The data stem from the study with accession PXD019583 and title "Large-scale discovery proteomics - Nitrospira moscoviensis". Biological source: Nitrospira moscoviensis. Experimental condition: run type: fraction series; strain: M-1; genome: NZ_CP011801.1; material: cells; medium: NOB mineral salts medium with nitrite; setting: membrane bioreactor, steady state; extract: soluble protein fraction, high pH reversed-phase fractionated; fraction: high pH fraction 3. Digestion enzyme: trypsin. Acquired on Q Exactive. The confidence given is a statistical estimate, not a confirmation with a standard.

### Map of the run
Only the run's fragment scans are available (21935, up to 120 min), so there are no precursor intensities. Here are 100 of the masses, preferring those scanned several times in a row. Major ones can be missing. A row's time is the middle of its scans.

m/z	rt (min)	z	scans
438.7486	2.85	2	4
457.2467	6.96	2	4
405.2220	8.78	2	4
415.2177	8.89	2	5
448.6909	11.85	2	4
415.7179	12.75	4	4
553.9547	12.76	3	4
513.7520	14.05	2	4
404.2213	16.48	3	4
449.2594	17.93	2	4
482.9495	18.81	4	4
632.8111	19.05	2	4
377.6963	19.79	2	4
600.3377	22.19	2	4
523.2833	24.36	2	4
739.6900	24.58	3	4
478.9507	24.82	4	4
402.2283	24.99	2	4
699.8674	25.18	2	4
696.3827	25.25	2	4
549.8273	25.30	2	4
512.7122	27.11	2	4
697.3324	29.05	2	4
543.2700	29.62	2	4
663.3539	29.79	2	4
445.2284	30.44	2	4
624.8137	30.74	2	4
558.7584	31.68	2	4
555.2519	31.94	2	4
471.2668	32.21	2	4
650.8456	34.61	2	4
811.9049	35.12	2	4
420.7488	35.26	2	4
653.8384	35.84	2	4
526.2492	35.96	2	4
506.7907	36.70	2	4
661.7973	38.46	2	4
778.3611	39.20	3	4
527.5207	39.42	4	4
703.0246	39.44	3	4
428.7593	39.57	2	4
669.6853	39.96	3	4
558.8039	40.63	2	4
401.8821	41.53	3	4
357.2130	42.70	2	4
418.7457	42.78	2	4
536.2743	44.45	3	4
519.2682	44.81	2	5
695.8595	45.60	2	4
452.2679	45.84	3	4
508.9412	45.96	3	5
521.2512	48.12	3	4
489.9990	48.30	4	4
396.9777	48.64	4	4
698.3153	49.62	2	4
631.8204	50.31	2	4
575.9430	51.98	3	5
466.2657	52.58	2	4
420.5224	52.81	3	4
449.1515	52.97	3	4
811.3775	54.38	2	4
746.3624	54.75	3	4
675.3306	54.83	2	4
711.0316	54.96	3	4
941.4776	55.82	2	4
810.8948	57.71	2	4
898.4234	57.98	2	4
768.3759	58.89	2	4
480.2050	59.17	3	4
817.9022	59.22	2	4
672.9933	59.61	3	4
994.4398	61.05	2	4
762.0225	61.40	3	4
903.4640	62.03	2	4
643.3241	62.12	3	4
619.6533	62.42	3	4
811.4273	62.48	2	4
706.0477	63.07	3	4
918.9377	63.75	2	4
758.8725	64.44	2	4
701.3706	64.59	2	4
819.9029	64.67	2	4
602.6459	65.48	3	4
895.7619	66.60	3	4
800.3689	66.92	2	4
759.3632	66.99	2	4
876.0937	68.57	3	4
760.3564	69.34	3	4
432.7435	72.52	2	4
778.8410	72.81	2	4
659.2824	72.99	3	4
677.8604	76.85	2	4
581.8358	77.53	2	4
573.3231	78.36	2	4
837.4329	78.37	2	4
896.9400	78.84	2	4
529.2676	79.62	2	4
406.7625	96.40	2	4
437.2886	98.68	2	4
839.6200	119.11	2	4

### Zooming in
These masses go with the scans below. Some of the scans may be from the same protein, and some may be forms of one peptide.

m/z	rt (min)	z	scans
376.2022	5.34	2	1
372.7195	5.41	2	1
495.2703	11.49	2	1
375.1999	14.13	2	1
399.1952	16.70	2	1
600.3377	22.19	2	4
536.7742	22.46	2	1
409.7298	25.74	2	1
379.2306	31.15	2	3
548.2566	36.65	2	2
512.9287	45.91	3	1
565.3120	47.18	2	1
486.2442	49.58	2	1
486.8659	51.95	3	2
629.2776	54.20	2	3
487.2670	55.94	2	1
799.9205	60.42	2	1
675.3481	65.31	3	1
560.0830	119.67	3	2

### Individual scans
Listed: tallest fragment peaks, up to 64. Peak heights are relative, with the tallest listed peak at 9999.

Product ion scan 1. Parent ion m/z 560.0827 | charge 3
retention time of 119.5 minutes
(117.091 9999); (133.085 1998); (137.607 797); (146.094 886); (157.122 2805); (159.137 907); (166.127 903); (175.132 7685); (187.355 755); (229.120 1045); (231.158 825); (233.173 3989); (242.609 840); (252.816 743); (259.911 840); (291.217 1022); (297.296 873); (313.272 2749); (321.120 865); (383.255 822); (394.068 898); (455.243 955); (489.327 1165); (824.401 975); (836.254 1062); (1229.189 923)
What it could be: unassigned

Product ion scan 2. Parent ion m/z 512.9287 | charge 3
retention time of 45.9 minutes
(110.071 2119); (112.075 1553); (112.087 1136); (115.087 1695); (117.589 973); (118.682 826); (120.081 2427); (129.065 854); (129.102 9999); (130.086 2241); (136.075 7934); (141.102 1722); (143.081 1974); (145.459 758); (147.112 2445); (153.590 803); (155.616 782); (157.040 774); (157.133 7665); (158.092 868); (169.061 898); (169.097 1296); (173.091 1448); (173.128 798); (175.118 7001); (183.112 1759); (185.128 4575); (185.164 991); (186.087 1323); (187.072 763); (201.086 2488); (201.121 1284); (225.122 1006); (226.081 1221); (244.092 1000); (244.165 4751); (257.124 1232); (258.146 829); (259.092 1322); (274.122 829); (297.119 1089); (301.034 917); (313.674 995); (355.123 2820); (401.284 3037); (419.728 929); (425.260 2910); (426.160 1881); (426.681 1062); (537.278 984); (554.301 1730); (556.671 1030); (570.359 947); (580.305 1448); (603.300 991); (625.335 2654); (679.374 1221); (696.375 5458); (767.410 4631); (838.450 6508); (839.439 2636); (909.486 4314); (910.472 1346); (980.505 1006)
What it could be:
#1 LAEENAAAAAAEHLR (prob. 99%)
Source protein: UvrABC system protein C (uvrC, A0A0K2G7N2)
What each peak is: 110.07 is imm. H, 112.09 is imm. R-NH3, 157.13 is a2, 158.09 is y1-NH3, 175.12 is y1, 185.13 is b2, 257.12 is internal-NAA, 419.73 is y8++, 425.26 is y3, 537.28 is y4-NH3, 554.30 is y4, 603.30 is y12-H2O++, 625.34 is y5, 696.38 is y6, 767.41 is y7, 838.45 is y8, 909.49 is y9

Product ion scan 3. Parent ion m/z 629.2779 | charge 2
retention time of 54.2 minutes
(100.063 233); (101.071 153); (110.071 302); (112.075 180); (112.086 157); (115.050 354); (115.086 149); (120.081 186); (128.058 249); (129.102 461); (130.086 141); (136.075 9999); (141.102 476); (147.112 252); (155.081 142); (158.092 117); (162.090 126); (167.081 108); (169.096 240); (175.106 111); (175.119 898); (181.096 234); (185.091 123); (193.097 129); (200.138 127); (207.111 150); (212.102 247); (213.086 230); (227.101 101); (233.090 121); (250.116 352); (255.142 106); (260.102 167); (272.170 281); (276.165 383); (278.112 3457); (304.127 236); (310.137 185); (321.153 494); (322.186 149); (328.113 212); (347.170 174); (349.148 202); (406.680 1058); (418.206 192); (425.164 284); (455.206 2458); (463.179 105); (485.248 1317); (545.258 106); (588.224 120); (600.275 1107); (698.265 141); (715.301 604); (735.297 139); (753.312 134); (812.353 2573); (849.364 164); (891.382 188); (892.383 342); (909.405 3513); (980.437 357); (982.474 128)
What it could be:
#1 GGYAPPDDYFR (prob. 99%)
Source protein: DUF86 domain-containing protein (NITMOv2_2742, A0A0K2GEW4)
What each peak is: 112.09 is imm. R-NH3, 115.05 is b2, 120.08 is imm. F, 136.08 is imm. Y, 141.10 is internal-AP-CO, 158.09 is y1-NH3, 169.10 is internal-AP, 175.12 is y1, 185.09 is internal-PD-CO, 213.09 is internal-PD, 250.12 is a3, 260.10 is b3-H2O, 278.11 is b3, 310.14 is internal-PPD, 321.15 is a4, 322.19 is y2, 328.11 is internal-PDD, 349.15 is b4, 406.68 is y6++, 425.16 is internal-PPDD, 455.21 is y7++, 485.25 is y3, 588.22 is internal-PPDDY, 600.28 is y4, 715.30 is y5, 735.30 is internal-PPDDYF, 812.35 is y6, 892.38 is y7-NH3, 909.41 is y7, 980.44 is y8

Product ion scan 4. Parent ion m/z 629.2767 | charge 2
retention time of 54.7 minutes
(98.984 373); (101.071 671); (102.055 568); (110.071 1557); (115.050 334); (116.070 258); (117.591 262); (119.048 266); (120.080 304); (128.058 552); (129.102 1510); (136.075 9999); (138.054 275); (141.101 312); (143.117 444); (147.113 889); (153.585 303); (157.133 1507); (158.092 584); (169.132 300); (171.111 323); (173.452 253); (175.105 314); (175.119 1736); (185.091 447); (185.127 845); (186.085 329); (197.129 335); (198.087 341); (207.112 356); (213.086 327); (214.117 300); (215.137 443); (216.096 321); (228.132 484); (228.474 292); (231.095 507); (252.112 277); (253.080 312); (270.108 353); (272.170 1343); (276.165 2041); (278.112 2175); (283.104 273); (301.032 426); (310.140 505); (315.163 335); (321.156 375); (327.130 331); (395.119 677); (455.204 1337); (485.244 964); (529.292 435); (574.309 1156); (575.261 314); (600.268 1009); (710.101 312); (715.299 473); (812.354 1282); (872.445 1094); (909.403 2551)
The same precursor as scan 3 and at about the same time. Shared peaks include that scan's b3, y1, y3, y4, y5, y6, y7 and y7++.
What it could be:
#1 GGYAPPDDYFR (prob. 99%)
Source protein: DUF86 domain-containing protein (NITMOv2_2742, A0A0K2GEW4)
What each peak is: 115.05 is b2, 120.08 is imm. F, 136.08 is imm. Y, 158.09 is y1-NH3, 175.12 is y1, 185.09 is internal-PD-CO, 213.09 is internal-PD, 278.11 is b3, 310.14 is internal-PPD, 455.20 is y7++, 485.24 is y3, 600.27 is y4, 715.30 is y5, 812.35 is y6, 909.40 is y7

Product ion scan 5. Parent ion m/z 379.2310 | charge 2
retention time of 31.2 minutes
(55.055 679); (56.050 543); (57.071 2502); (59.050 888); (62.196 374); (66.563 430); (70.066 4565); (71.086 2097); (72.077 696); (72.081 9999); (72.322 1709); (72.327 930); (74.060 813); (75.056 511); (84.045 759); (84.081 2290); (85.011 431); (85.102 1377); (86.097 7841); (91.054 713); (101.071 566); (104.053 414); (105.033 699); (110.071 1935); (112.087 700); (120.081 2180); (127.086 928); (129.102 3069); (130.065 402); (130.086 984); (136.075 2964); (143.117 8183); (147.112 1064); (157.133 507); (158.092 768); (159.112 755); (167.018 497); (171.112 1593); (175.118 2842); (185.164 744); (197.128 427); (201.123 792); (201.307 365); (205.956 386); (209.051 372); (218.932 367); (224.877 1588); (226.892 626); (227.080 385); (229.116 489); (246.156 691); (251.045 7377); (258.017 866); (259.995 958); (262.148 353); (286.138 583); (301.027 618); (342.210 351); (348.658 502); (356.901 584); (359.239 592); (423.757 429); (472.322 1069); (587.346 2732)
What it could be:
#1 AVDLLAR (prob. 98%)
Source protein: D-arabinose 5-phosphate isomerase (kdsD, A0A0K2GFH1)
What each peak is: 72.08 is imm. V, 86.10 is imm. L/I, 112.09 is imm. R-NH3, 143.12 is a2, 158.09 is y1-NH3, 171.11 is b2, 175.12 is y1, 246.16 is y2, 286.14 is b3, 342.21 is y3-NH3, 359.24 is y3, 472.32 is y4, 587.35 is y5

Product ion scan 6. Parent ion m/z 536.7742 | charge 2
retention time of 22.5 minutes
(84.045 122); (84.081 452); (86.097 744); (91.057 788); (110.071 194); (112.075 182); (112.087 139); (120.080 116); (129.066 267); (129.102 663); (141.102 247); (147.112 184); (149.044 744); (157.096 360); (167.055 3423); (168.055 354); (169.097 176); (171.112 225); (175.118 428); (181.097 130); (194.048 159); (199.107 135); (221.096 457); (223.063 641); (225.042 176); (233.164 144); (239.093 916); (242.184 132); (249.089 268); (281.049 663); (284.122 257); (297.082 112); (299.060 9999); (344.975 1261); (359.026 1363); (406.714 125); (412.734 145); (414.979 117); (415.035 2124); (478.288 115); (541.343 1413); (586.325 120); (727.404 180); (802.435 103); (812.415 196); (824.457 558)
What it could be:
#1 M[+15.9949]TPADPAVVR (prob. 90%)
Source protein: DUF86 domain-containing protein (NITMOv2_2742, A0A0K2GEW4)
What each peak is: 112.09 is imm. R-NH3, 175.12 is y1, 221.10 is a2, 249.09 is b2, 412.73 is y8++, 541.34 is y5, 727.40 is y7, 824.46 is y8

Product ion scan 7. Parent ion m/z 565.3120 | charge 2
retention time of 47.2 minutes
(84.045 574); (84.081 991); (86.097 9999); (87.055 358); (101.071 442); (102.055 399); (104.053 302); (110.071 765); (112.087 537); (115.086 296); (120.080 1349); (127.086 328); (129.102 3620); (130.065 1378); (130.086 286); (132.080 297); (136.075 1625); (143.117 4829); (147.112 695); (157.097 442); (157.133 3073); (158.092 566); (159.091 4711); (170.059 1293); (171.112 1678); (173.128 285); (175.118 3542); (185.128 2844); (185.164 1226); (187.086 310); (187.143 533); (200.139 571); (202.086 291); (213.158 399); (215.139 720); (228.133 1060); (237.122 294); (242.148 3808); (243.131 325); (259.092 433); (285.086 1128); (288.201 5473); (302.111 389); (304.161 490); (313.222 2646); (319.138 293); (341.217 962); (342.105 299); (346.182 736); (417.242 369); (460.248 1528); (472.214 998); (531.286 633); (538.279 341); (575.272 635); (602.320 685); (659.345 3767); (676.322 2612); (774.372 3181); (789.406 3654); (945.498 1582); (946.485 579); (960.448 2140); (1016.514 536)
What it could be:
#1 LAGVITDGDLR (prob. 99%)
Source protein: D-arabinose 5-phosphate isomerase (kdsD, A0A0K2GFH1)
What each peak is: 86.10 is imm. L/I, 112.09 is imm. R-NH3, 129.10 is internal-GV-CO, 157.10 is internal-GV, 157.13 is a2, 158.09 is y1-NH3, 175.12 is y1, 185.13 is b2, 185.16 is internal-VI-CO, 187.14 is internal-IT-CO, 213.16 is internal-VI, 215.14 is internal-IT, 228.13 is internal-AGV, 242.15 is b3, 288.20 is y2, 313.22 is a4, 341.22 is b4, 460.25 is y4, 575.27 is y5, 676.32 is y6, 789.41 is y7, 945.50 is y9

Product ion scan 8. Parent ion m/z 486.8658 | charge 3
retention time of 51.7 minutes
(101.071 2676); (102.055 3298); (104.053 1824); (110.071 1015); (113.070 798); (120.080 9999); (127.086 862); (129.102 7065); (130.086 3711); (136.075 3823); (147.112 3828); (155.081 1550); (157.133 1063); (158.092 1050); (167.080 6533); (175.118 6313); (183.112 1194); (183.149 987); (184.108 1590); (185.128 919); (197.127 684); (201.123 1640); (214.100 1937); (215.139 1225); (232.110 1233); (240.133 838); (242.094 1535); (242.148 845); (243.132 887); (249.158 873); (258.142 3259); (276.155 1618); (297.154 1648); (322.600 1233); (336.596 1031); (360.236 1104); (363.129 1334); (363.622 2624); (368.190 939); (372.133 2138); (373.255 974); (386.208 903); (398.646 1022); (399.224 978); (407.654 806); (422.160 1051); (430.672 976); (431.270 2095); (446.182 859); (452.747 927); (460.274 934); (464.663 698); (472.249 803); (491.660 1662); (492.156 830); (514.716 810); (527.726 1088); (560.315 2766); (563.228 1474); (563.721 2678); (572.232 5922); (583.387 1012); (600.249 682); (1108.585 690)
What it could be: no reliable match

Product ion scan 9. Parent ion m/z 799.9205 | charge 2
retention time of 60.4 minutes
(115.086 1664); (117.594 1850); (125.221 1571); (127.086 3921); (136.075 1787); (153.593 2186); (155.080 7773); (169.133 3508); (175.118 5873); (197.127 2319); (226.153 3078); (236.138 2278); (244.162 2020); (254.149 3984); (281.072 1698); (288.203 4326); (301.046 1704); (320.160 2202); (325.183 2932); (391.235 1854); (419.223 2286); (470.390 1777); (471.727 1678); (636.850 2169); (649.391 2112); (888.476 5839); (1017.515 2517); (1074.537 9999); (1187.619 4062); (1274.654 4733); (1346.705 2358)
What it could be:
#1 GPVASIGESGEVVELR (prob. 99%)
Source protein: Uncharacterized protein (NITMOv2_3860, A0A0K2GHZ6)
What each peak is: 127.09 is a2, 155.08 is b2, 169.13 is internal-PV-CO, 175.12 is y1, 197.13 is internal-PV, 226.15 is a3, 236.14 is b3-H2O, 254.15 is b3, 288.20 is y2, 325.18 is b4, 888.48 is y8, 1017.52 is y9, 1074.54 is y10, 1187.62 is y11, 1274.65 is y12

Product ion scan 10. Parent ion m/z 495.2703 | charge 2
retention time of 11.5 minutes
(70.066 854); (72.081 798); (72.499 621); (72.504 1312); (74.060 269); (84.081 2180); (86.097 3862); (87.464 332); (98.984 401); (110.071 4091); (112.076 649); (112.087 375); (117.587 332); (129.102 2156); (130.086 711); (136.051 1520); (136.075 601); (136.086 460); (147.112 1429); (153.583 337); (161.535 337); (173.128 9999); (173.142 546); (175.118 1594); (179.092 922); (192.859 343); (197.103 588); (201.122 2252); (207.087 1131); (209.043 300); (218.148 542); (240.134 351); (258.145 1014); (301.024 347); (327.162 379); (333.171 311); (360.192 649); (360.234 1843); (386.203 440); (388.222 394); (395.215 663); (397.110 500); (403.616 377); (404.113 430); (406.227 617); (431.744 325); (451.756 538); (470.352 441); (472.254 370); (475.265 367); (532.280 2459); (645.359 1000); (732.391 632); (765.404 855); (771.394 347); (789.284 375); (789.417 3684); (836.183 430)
What it could be:
#1 SLGSLGDGKR (prob. 99%)
Source protein: D-arabinose 5-phosphate isomerase (kdsD, A0A0K2GFH1)
What each peak is: 84.08 is imm. K-NH3, 86.10 is imm. L/I, 112.09 is imm. R-NH3, 173.13 is a2, 175.12 is y1, 201.12 is b2, 240.13 is b3-H2O, 258.15 is b3, 327.16 is b4-H2O, 360.23 is y3, 386.20 is y8-H2O++, 395.22 is y8++, 451.76 is y9++, 475.27 is y4, 532.28 is y5, 645.36 is y6, 732.39 is y7, 771.39 is y8-H2O, 789.42 is y8

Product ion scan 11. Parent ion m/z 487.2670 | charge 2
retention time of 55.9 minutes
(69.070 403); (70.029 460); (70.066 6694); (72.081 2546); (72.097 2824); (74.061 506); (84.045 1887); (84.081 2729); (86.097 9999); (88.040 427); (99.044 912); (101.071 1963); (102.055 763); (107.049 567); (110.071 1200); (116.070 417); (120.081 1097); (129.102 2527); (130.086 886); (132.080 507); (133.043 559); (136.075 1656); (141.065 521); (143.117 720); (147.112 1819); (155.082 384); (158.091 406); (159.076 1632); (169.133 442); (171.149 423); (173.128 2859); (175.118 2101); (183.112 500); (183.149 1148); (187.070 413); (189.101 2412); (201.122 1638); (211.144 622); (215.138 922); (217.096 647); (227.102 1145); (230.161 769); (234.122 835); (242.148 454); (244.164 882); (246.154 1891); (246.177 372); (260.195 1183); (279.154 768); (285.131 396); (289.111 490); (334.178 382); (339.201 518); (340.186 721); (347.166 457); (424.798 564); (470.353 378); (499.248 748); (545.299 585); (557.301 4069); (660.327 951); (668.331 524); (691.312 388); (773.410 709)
What it could be:
#1 SLIDLADAR (prob. 99%)
Source protein: tRNA-specific 2-thiouridylase MnmA (mnmA, A0A0K2G703)
What each peak is: 86.10 is imm. L/I, 88.04 is imm. D, 158.09 is y1-NH3, 173.13 is a2, 175.12 is y1, 183.11 is b2-H2O, 201.12 is b2, 246.15 is y2, 545.30 is y5, 660.33 is y6, 773.41 is y7

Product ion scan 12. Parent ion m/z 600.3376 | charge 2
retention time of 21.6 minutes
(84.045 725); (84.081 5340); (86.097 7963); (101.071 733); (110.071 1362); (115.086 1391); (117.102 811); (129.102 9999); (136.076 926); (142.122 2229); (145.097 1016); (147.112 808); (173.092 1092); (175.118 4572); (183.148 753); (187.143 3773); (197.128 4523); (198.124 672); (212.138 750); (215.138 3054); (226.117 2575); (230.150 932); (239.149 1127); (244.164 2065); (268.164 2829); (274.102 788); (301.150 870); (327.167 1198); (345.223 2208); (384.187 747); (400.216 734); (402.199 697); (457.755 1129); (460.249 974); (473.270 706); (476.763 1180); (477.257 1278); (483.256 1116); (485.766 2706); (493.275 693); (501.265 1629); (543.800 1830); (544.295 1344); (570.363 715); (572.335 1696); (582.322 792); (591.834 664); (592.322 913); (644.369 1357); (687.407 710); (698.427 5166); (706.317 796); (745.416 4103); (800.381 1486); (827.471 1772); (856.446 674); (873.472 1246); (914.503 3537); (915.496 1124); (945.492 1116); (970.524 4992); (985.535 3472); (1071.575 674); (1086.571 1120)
What it could be:
#1 KTPQTALDVAR (prob. 99%)
Source protein: Phage-related protein (NITMOv2_2030, A0A0K2GCY5)
What each peak is: 84.05 is imm. Q-NH3, 84.08 is imm. K-NH3, 86.10 is imm. L/I, 101.07 is imm. Q, 175.12 is y1, 212.14 is b2-H2O, 230.15 is b2, 301.15 is internal-QTA, 327.17 is internal-TPQ, 345.22 is y3, 460.25 is y4, 476.76 is y9-H2O++, 477.26 is y9-NH3++, 485.77 is y9++, 644.37 is y6, 745.42 is y7, 856.45 is y8-NH3, 873.47 is y8, 970.52 is y9, 1071.58 is y10
Probably mixed in: ITASEGAGRLPK (2+, m/z 600.34): 147.11 is y1, 215.14 is b2, 244.16 is y2, 698.43 is y7, 827.47 is y8, 914.50 is y9, 985.54 is y10

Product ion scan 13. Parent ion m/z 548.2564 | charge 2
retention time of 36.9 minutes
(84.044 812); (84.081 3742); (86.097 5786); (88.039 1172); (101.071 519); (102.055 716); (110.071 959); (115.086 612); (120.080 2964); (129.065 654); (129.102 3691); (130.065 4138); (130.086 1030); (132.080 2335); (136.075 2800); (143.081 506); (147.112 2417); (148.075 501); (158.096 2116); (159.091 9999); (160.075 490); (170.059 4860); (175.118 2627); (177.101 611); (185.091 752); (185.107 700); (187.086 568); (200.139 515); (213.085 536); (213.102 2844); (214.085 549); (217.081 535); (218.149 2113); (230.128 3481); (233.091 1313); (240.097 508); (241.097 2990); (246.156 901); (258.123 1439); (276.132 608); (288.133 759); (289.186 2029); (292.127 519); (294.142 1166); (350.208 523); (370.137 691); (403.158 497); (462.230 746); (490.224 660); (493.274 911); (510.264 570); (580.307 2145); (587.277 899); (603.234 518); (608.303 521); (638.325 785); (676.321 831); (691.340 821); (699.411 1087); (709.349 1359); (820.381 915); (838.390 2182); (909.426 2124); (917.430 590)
What it could be:
#1 WAEESGFAAK (prob. 99%)
Source protein: Uncharacterized protein (NITMOv2_3860, A0A0K2GHZ6)
What each peak is: 84.04 is imm. E-H2O, 84.08 is imm. K-NH3, 102.06 is imm. E, 120.08 is imm. F, 129.10 is y1-H2O, 130.09 is y1-NH3, 147.11 is y1, 159.09 is imm. W, 200.14 is y2-H2O, 218.15 is y2, 230.13 is a2, 258.12 is b2, 276.13 is internal-GFA, 289.19 is y3, 292.13 is internal-SGF, 493.27 is y5, 580.31 is y6, 603.23 is b5, 691.34 is y7-H2O, 709.35 is y7, 820.38 is y8-H2O, 838.39 is y8, 909.43 is y9

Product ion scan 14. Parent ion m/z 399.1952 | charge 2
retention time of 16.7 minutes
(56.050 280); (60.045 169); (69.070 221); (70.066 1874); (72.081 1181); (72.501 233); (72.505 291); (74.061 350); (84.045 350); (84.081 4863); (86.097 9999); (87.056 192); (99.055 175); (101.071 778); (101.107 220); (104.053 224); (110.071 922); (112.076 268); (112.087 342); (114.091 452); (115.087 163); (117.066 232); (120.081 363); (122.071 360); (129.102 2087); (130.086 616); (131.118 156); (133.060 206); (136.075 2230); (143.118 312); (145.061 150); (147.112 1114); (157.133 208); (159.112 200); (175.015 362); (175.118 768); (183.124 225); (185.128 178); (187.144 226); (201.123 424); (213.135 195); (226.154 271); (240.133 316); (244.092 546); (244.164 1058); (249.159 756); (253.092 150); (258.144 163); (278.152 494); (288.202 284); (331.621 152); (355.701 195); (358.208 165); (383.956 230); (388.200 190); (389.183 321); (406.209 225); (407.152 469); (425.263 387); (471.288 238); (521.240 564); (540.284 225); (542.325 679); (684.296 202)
What it could be:
#1 YDIAGMK (prob. 75%)
Source protein: Uncharacterized protein (NITMOv2_1497, A0A0K2GAF8), if the peptide is right
What each peak is: 84.08 is imm. K-NH3, 86.10 is imm. L/I, 101.11 is imm. K, 104.05 is imm. M, 129.10 is y1-H2O, 130.09 is y1-NH3, 136.08 is imm. Y, 147.11 is y1, 278.15 is y2, 388.20 is y4-H2O, 389.18 is y4-NH3, 406.21 is y4

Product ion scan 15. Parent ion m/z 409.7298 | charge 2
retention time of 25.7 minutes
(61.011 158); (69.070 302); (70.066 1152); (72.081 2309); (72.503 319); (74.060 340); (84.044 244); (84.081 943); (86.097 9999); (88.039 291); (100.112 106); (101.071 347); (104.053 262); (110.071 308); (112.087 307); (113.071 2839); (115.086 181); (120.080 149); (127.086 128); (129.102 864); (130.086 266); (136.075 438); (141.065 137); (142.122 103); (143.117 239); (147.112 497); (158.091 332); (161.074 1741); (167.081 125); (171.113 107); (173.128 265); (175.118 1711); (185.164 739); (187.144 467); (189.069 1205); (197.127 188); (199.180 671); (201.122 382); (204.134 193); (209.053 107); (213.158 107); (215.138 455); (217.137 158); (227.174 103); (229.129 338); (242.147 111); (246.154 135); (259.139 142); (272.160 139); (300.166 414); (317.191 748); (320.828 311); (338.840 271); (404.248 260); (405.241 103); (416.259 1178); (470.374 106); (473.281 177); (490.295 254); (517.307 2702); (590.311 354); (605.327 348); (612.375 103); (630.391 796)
What it could be:
#1 GMITVAAR (prob. 99%)
Source protein: histidine kinase (NITMOv2_0714, A0A0K2G890)
What each peak is: 72.08 is imm. V, 74.06 is imm. T, 86.10 is imm. L/I, 104.05 is imm. M, 112.09 is imm. R-NH3, 143.12 is internal-VA-CO, 158.09 is y1-NH3, 161.07 is a2, 171.11 is internal-VA, 173.13 is internal-TV-CO, 175.12 is y1, 187.14 is internal-IT-CO, 189.07 is b2, 197.13 is internal-IT-H2O, 201.12 is internal-TV, 215.14 is internal-IT, 229.13 is y2-NH3, 242.15 is internal-VAA, 246.15 is y2, 272.16 is internal-TVA, 300.17 is y3-NH3, 317.19 is y3, 416.26 is y4, 517.31 is y5, 612.38 is y6-H2O, 630.39 is y6

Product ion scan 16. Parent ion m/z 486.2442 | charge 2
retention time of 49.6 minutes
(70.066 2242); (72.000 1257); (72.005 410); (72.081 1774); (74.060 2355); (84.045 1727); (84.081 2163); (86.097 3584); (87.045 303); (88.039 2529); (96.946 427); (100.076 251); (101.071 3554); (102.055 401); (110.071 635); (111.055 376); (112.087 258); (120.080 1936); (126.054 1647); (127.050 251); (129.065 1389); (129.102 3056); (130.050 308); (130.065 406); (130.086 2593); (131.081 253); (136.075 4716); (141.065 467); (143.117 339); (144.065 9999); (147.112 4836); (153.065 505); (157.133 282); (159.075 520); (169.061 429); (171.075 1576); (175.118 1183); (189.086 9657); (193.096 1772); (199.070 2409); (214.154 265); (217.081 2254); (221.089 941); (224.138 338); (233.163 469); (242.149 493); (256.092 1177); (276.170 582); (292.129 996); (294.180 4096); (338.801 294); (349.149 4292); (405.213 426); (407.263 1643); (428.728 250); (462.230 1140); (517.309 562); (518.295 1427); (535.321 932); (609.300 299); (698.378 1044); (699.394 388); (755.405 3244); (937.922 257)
What it could be:
#1 DTGYQLFK (prob. 99%)
Source protein: Phage-related protein (NITMOv2_2030, A0A0K2GCY5)
What each peak is: 74.06 is imm. T, 84.05 is imm. Q-NH3, 84.08 is imm. K-NH3, 86.10 is imm. L/I, 88.04 is a1, 101.07 is imm. Q, 120.08 is imm. F, 129.10 is y1-H2O, 130.09 is y1-NH3, 131.08 is internal-TG-CO, 136.08 is imm. Y, 141.07 is internal-TG-H2O, 147.11 is y1, 159.08 is internal-TG, 189.09 is a2, 193.10 is internal-GY-CO, 199.07 is b2-H2O, 214.15 is internal-QL-CO, 217.08 is b2, 221.09 is internal-GY, 242.15 is internal-QL, 256.09 is b3-H2O, 276.17 is y2-H2O, 292.13 is internal-YQ, 294.18 is y2, 349.15 is internal-GYQ, 405.21 is internal-YQL, 407.26 is y3, 428.73 is y7++, 462.23 is internal-GYQL, 517.31 is y4-H2O, 518.30 is y4-NH3, 535.32 is y4, 698.38 is y5, 755.41 is y6

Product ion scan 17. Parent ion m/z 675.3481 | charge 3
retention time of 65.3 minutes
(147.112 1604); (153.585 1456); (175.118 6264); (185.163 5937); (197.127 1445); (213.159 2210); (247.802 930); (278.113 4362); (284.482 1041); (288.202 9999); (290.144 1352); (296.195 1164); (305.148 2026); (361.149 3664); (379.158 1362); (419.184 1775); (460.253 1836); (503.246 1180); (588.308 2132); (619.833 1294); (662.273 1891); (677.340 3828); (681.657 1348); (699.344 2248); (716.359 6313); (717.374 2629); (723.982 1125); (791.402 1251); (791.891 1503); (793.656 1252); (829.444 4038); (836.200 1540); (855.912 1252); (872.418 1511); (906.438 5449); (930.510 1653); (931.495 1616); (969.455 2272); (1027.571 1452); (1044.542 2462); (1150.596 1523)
What it could be:
#1 LVTELDDRLPPIAGDEDR (prob. 99%)
Source protein: histidine kinase (NITMOv2_0714, A0A0K2G890)
What each peak is: 175.12 is y1, 185.16 is a2, 213.16 is b2, 290.14 is y2, 296.20 is b3-H2O, 419.18 is y3, 619.83 is y11++, 662.27 is y6, 677.34 is y12++, 791.40 is y14++, 855.91 is y15++, 872.42 is y8, 906.44 is y16++, 969.46 is y9

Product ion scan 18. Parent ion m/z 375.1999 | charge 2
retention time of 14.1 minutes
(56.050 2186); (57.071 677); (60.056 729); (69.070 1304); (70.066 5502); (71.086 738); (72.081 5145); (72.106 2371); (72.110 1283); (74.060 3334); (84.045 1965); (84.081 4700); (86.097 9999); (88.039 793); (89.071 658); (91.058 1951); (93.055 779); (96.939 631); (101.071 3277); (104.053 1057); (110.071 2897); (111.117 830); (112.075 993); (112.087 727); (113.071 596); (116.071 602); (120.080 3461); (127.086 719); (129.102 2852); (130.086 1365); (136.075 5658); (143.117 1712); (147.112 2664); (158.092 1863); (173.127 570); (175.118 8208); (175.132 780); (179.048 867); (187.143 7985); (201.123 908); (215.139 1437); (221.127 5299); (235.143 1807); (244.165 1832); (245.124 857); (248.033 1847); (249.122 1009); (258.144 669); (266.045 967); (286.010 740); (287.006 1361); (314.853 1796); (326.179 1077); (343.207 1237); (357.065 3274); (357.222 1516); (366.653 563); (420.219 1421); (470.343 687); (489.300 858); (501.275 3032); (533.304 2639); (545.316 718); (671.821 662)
What it could be: unknown

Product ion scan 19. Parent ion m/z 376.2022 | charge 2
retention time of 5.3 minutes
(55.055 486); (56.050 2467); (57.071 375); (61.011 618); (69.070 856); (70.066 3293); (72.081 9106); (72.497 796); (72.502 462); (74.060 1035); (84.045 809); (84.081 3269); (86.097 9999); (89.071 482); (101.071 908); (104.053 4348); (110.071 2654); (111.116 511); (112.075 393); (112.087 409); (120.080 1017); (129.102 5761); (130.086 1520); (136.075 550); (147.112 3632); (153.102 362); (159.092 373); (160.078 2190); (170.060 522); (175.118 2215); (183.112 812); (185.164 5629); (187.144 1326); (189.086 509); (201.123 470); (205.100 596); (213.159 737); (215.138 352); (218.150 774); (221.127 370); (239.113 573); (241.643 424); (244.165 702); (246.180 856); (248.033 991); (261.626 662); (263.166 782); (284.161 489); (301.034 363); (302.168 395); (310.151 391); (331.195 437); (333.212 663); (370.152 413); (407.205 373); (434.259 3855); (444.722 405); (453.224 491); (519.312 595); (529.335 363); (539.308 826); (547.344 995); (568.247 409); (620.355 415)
What it could be:
#1 MTSTLAK (prob. 95%)
Source protein: D-arabinose 5-phosphate isomerase (kdsD, A0A0K2GFH1)
What each peak is: 74.06 is imm. T, 84.08 is imm. K-NH3, 86.10 is imm. L/I, 104.05 is imm. M, 129.10 is y1-H2O, 130.09 is y1-NH3, 147.11 is y1, 201.12 is y2-NH3, 205.10 is a2, 218.15 is y2, 302.17 is y6-NH3++, 519.31 is y5, 620.36 is y6

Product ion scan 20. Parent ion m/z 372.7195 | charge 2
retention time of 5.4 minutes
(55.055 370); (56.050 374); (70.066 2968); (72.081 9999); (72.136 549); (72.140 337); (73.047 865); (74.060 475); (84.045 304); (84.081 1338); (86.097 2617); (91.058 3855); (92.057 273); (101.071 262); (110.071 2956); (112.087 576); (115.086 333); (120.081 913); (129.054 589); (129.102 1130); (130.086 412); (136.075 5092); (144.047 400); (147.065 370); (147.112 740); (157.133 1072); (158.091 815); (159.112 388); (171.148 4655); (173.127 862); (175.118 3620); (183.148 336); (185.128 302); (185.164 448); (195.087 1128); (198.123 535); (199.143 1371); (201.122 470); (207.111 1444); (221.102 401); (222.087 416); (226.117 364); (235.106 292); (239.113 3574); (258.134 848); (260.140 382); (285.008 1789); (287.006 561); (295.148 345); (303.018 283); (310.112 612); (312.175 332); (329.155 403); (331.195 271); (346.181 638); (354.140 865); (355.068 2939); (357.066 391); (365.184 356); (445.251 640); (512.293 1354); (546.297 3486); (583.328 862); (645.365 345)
What it could be:
#1 VVTVNGR (prob. 98%)
Source protein: Putative 2Fe-2S ferredoxin (NITMOv2_4488, A0A0K2GJR2)
What each peak is: 72.08 is imm. V, 74.06 is imm. T, 112.09 is imm. R-NH3, 158.09 is y1-NH3, 171.15 is a2, 175.12 is y1, 199.14 is b2, 329.16 is y3-NH3, 346.18 is y3, 445.25 is y4, 546.30 is y5, 645.37 is y6

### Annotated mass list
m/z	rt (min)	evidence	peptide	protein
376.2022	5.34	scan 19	MTSTLAK	kdsD
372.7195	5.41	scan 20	VVTVNGR	Putative 2Fe-2S ferredoxin (A0A0K2GJR2)
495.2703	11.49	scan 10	SLGSLGDGKR	kdsD
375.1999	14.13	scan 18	not assigned	-
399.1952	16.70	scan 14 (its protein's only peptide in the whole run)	YDIAGMK (uncertain)	Uncharacterized protein (A0A0K2GAF8), if the peptide is right (rests on one peptide)
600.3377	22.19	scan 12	KTPQTALDVAR	Phage-related protein (A0A0K2GCY5)
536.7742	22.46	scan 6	M[+15.9949]TPADPAVVR	DUF86 domain-containing protein (A0A0K2GEW4)
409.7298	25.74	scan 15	GMITVAAR	histidine kinase (A0A0K2G890)
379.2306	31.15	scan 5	AVDLLAR	kdsD
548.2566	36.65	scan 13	WAEESGFAAK	Uncharacterized protein (A0A0K2GHZ6)
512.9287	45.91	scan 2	LAEENAAAAAAEHLR	uvrC
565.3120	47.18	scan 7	LAGVITDGDLR	kdsD
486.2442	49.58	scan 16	DTGYQLFK	Phage-related protein (A0A0K2GCY5)
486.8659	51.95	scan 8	not assigned	-
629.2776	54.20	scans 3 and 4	GGYAPPDDYFR	DUF86 domain-containing protein (A0A0K2GEW4)
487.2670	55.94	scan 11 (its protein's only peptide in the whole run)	SLIDLADAR	mnmA (rests on one peptide)
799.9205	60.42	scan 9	GPVASIGESGEVVELR	Uncharacterized protein (A0A0K2GHZ6)
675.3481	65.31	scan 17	LVTELDDRLPPIAGDEDR	histidine kinase (A0A0K2G890)
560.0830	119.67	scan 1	not assigned	-

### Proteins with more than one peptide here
- Scans 3, 4 and 6: 2 peptides of DUF86 domain-containing protein (NITMOv2_2742, A0A0K2GEW4). These scans cover residues 1-10 and 66-76 of its 146 residues.
- Scans 5, 7, 10 and 19: 4 peptides of D-arabinose 5-phosphate isomerase (kdsD, A0A0K2GFH1). These scans cover residues 22-31, 54-60, 146-152 and 262-272 of its 342 residues.
- Scans 9 and 13: 2 peptides of Uncharacterized protein (NITMOv2_3860, A0A0K2GHZ6). These scans cover residues 28-43 and 163-172 of its 176 residues.
- Scans 12 and 16: 2 peptides of Phage-related protein (NITMOv2_2030, A0A0K2GCY5). These scans cover residues 24-31 and 86-96 of its 109 residues.
- Scans 15 and 17: 2 peptides of histidine kinase (NITMOv2_0714, A0A0K2G890). These scans cover residues 470-487 and 507-514 of its 618 residues.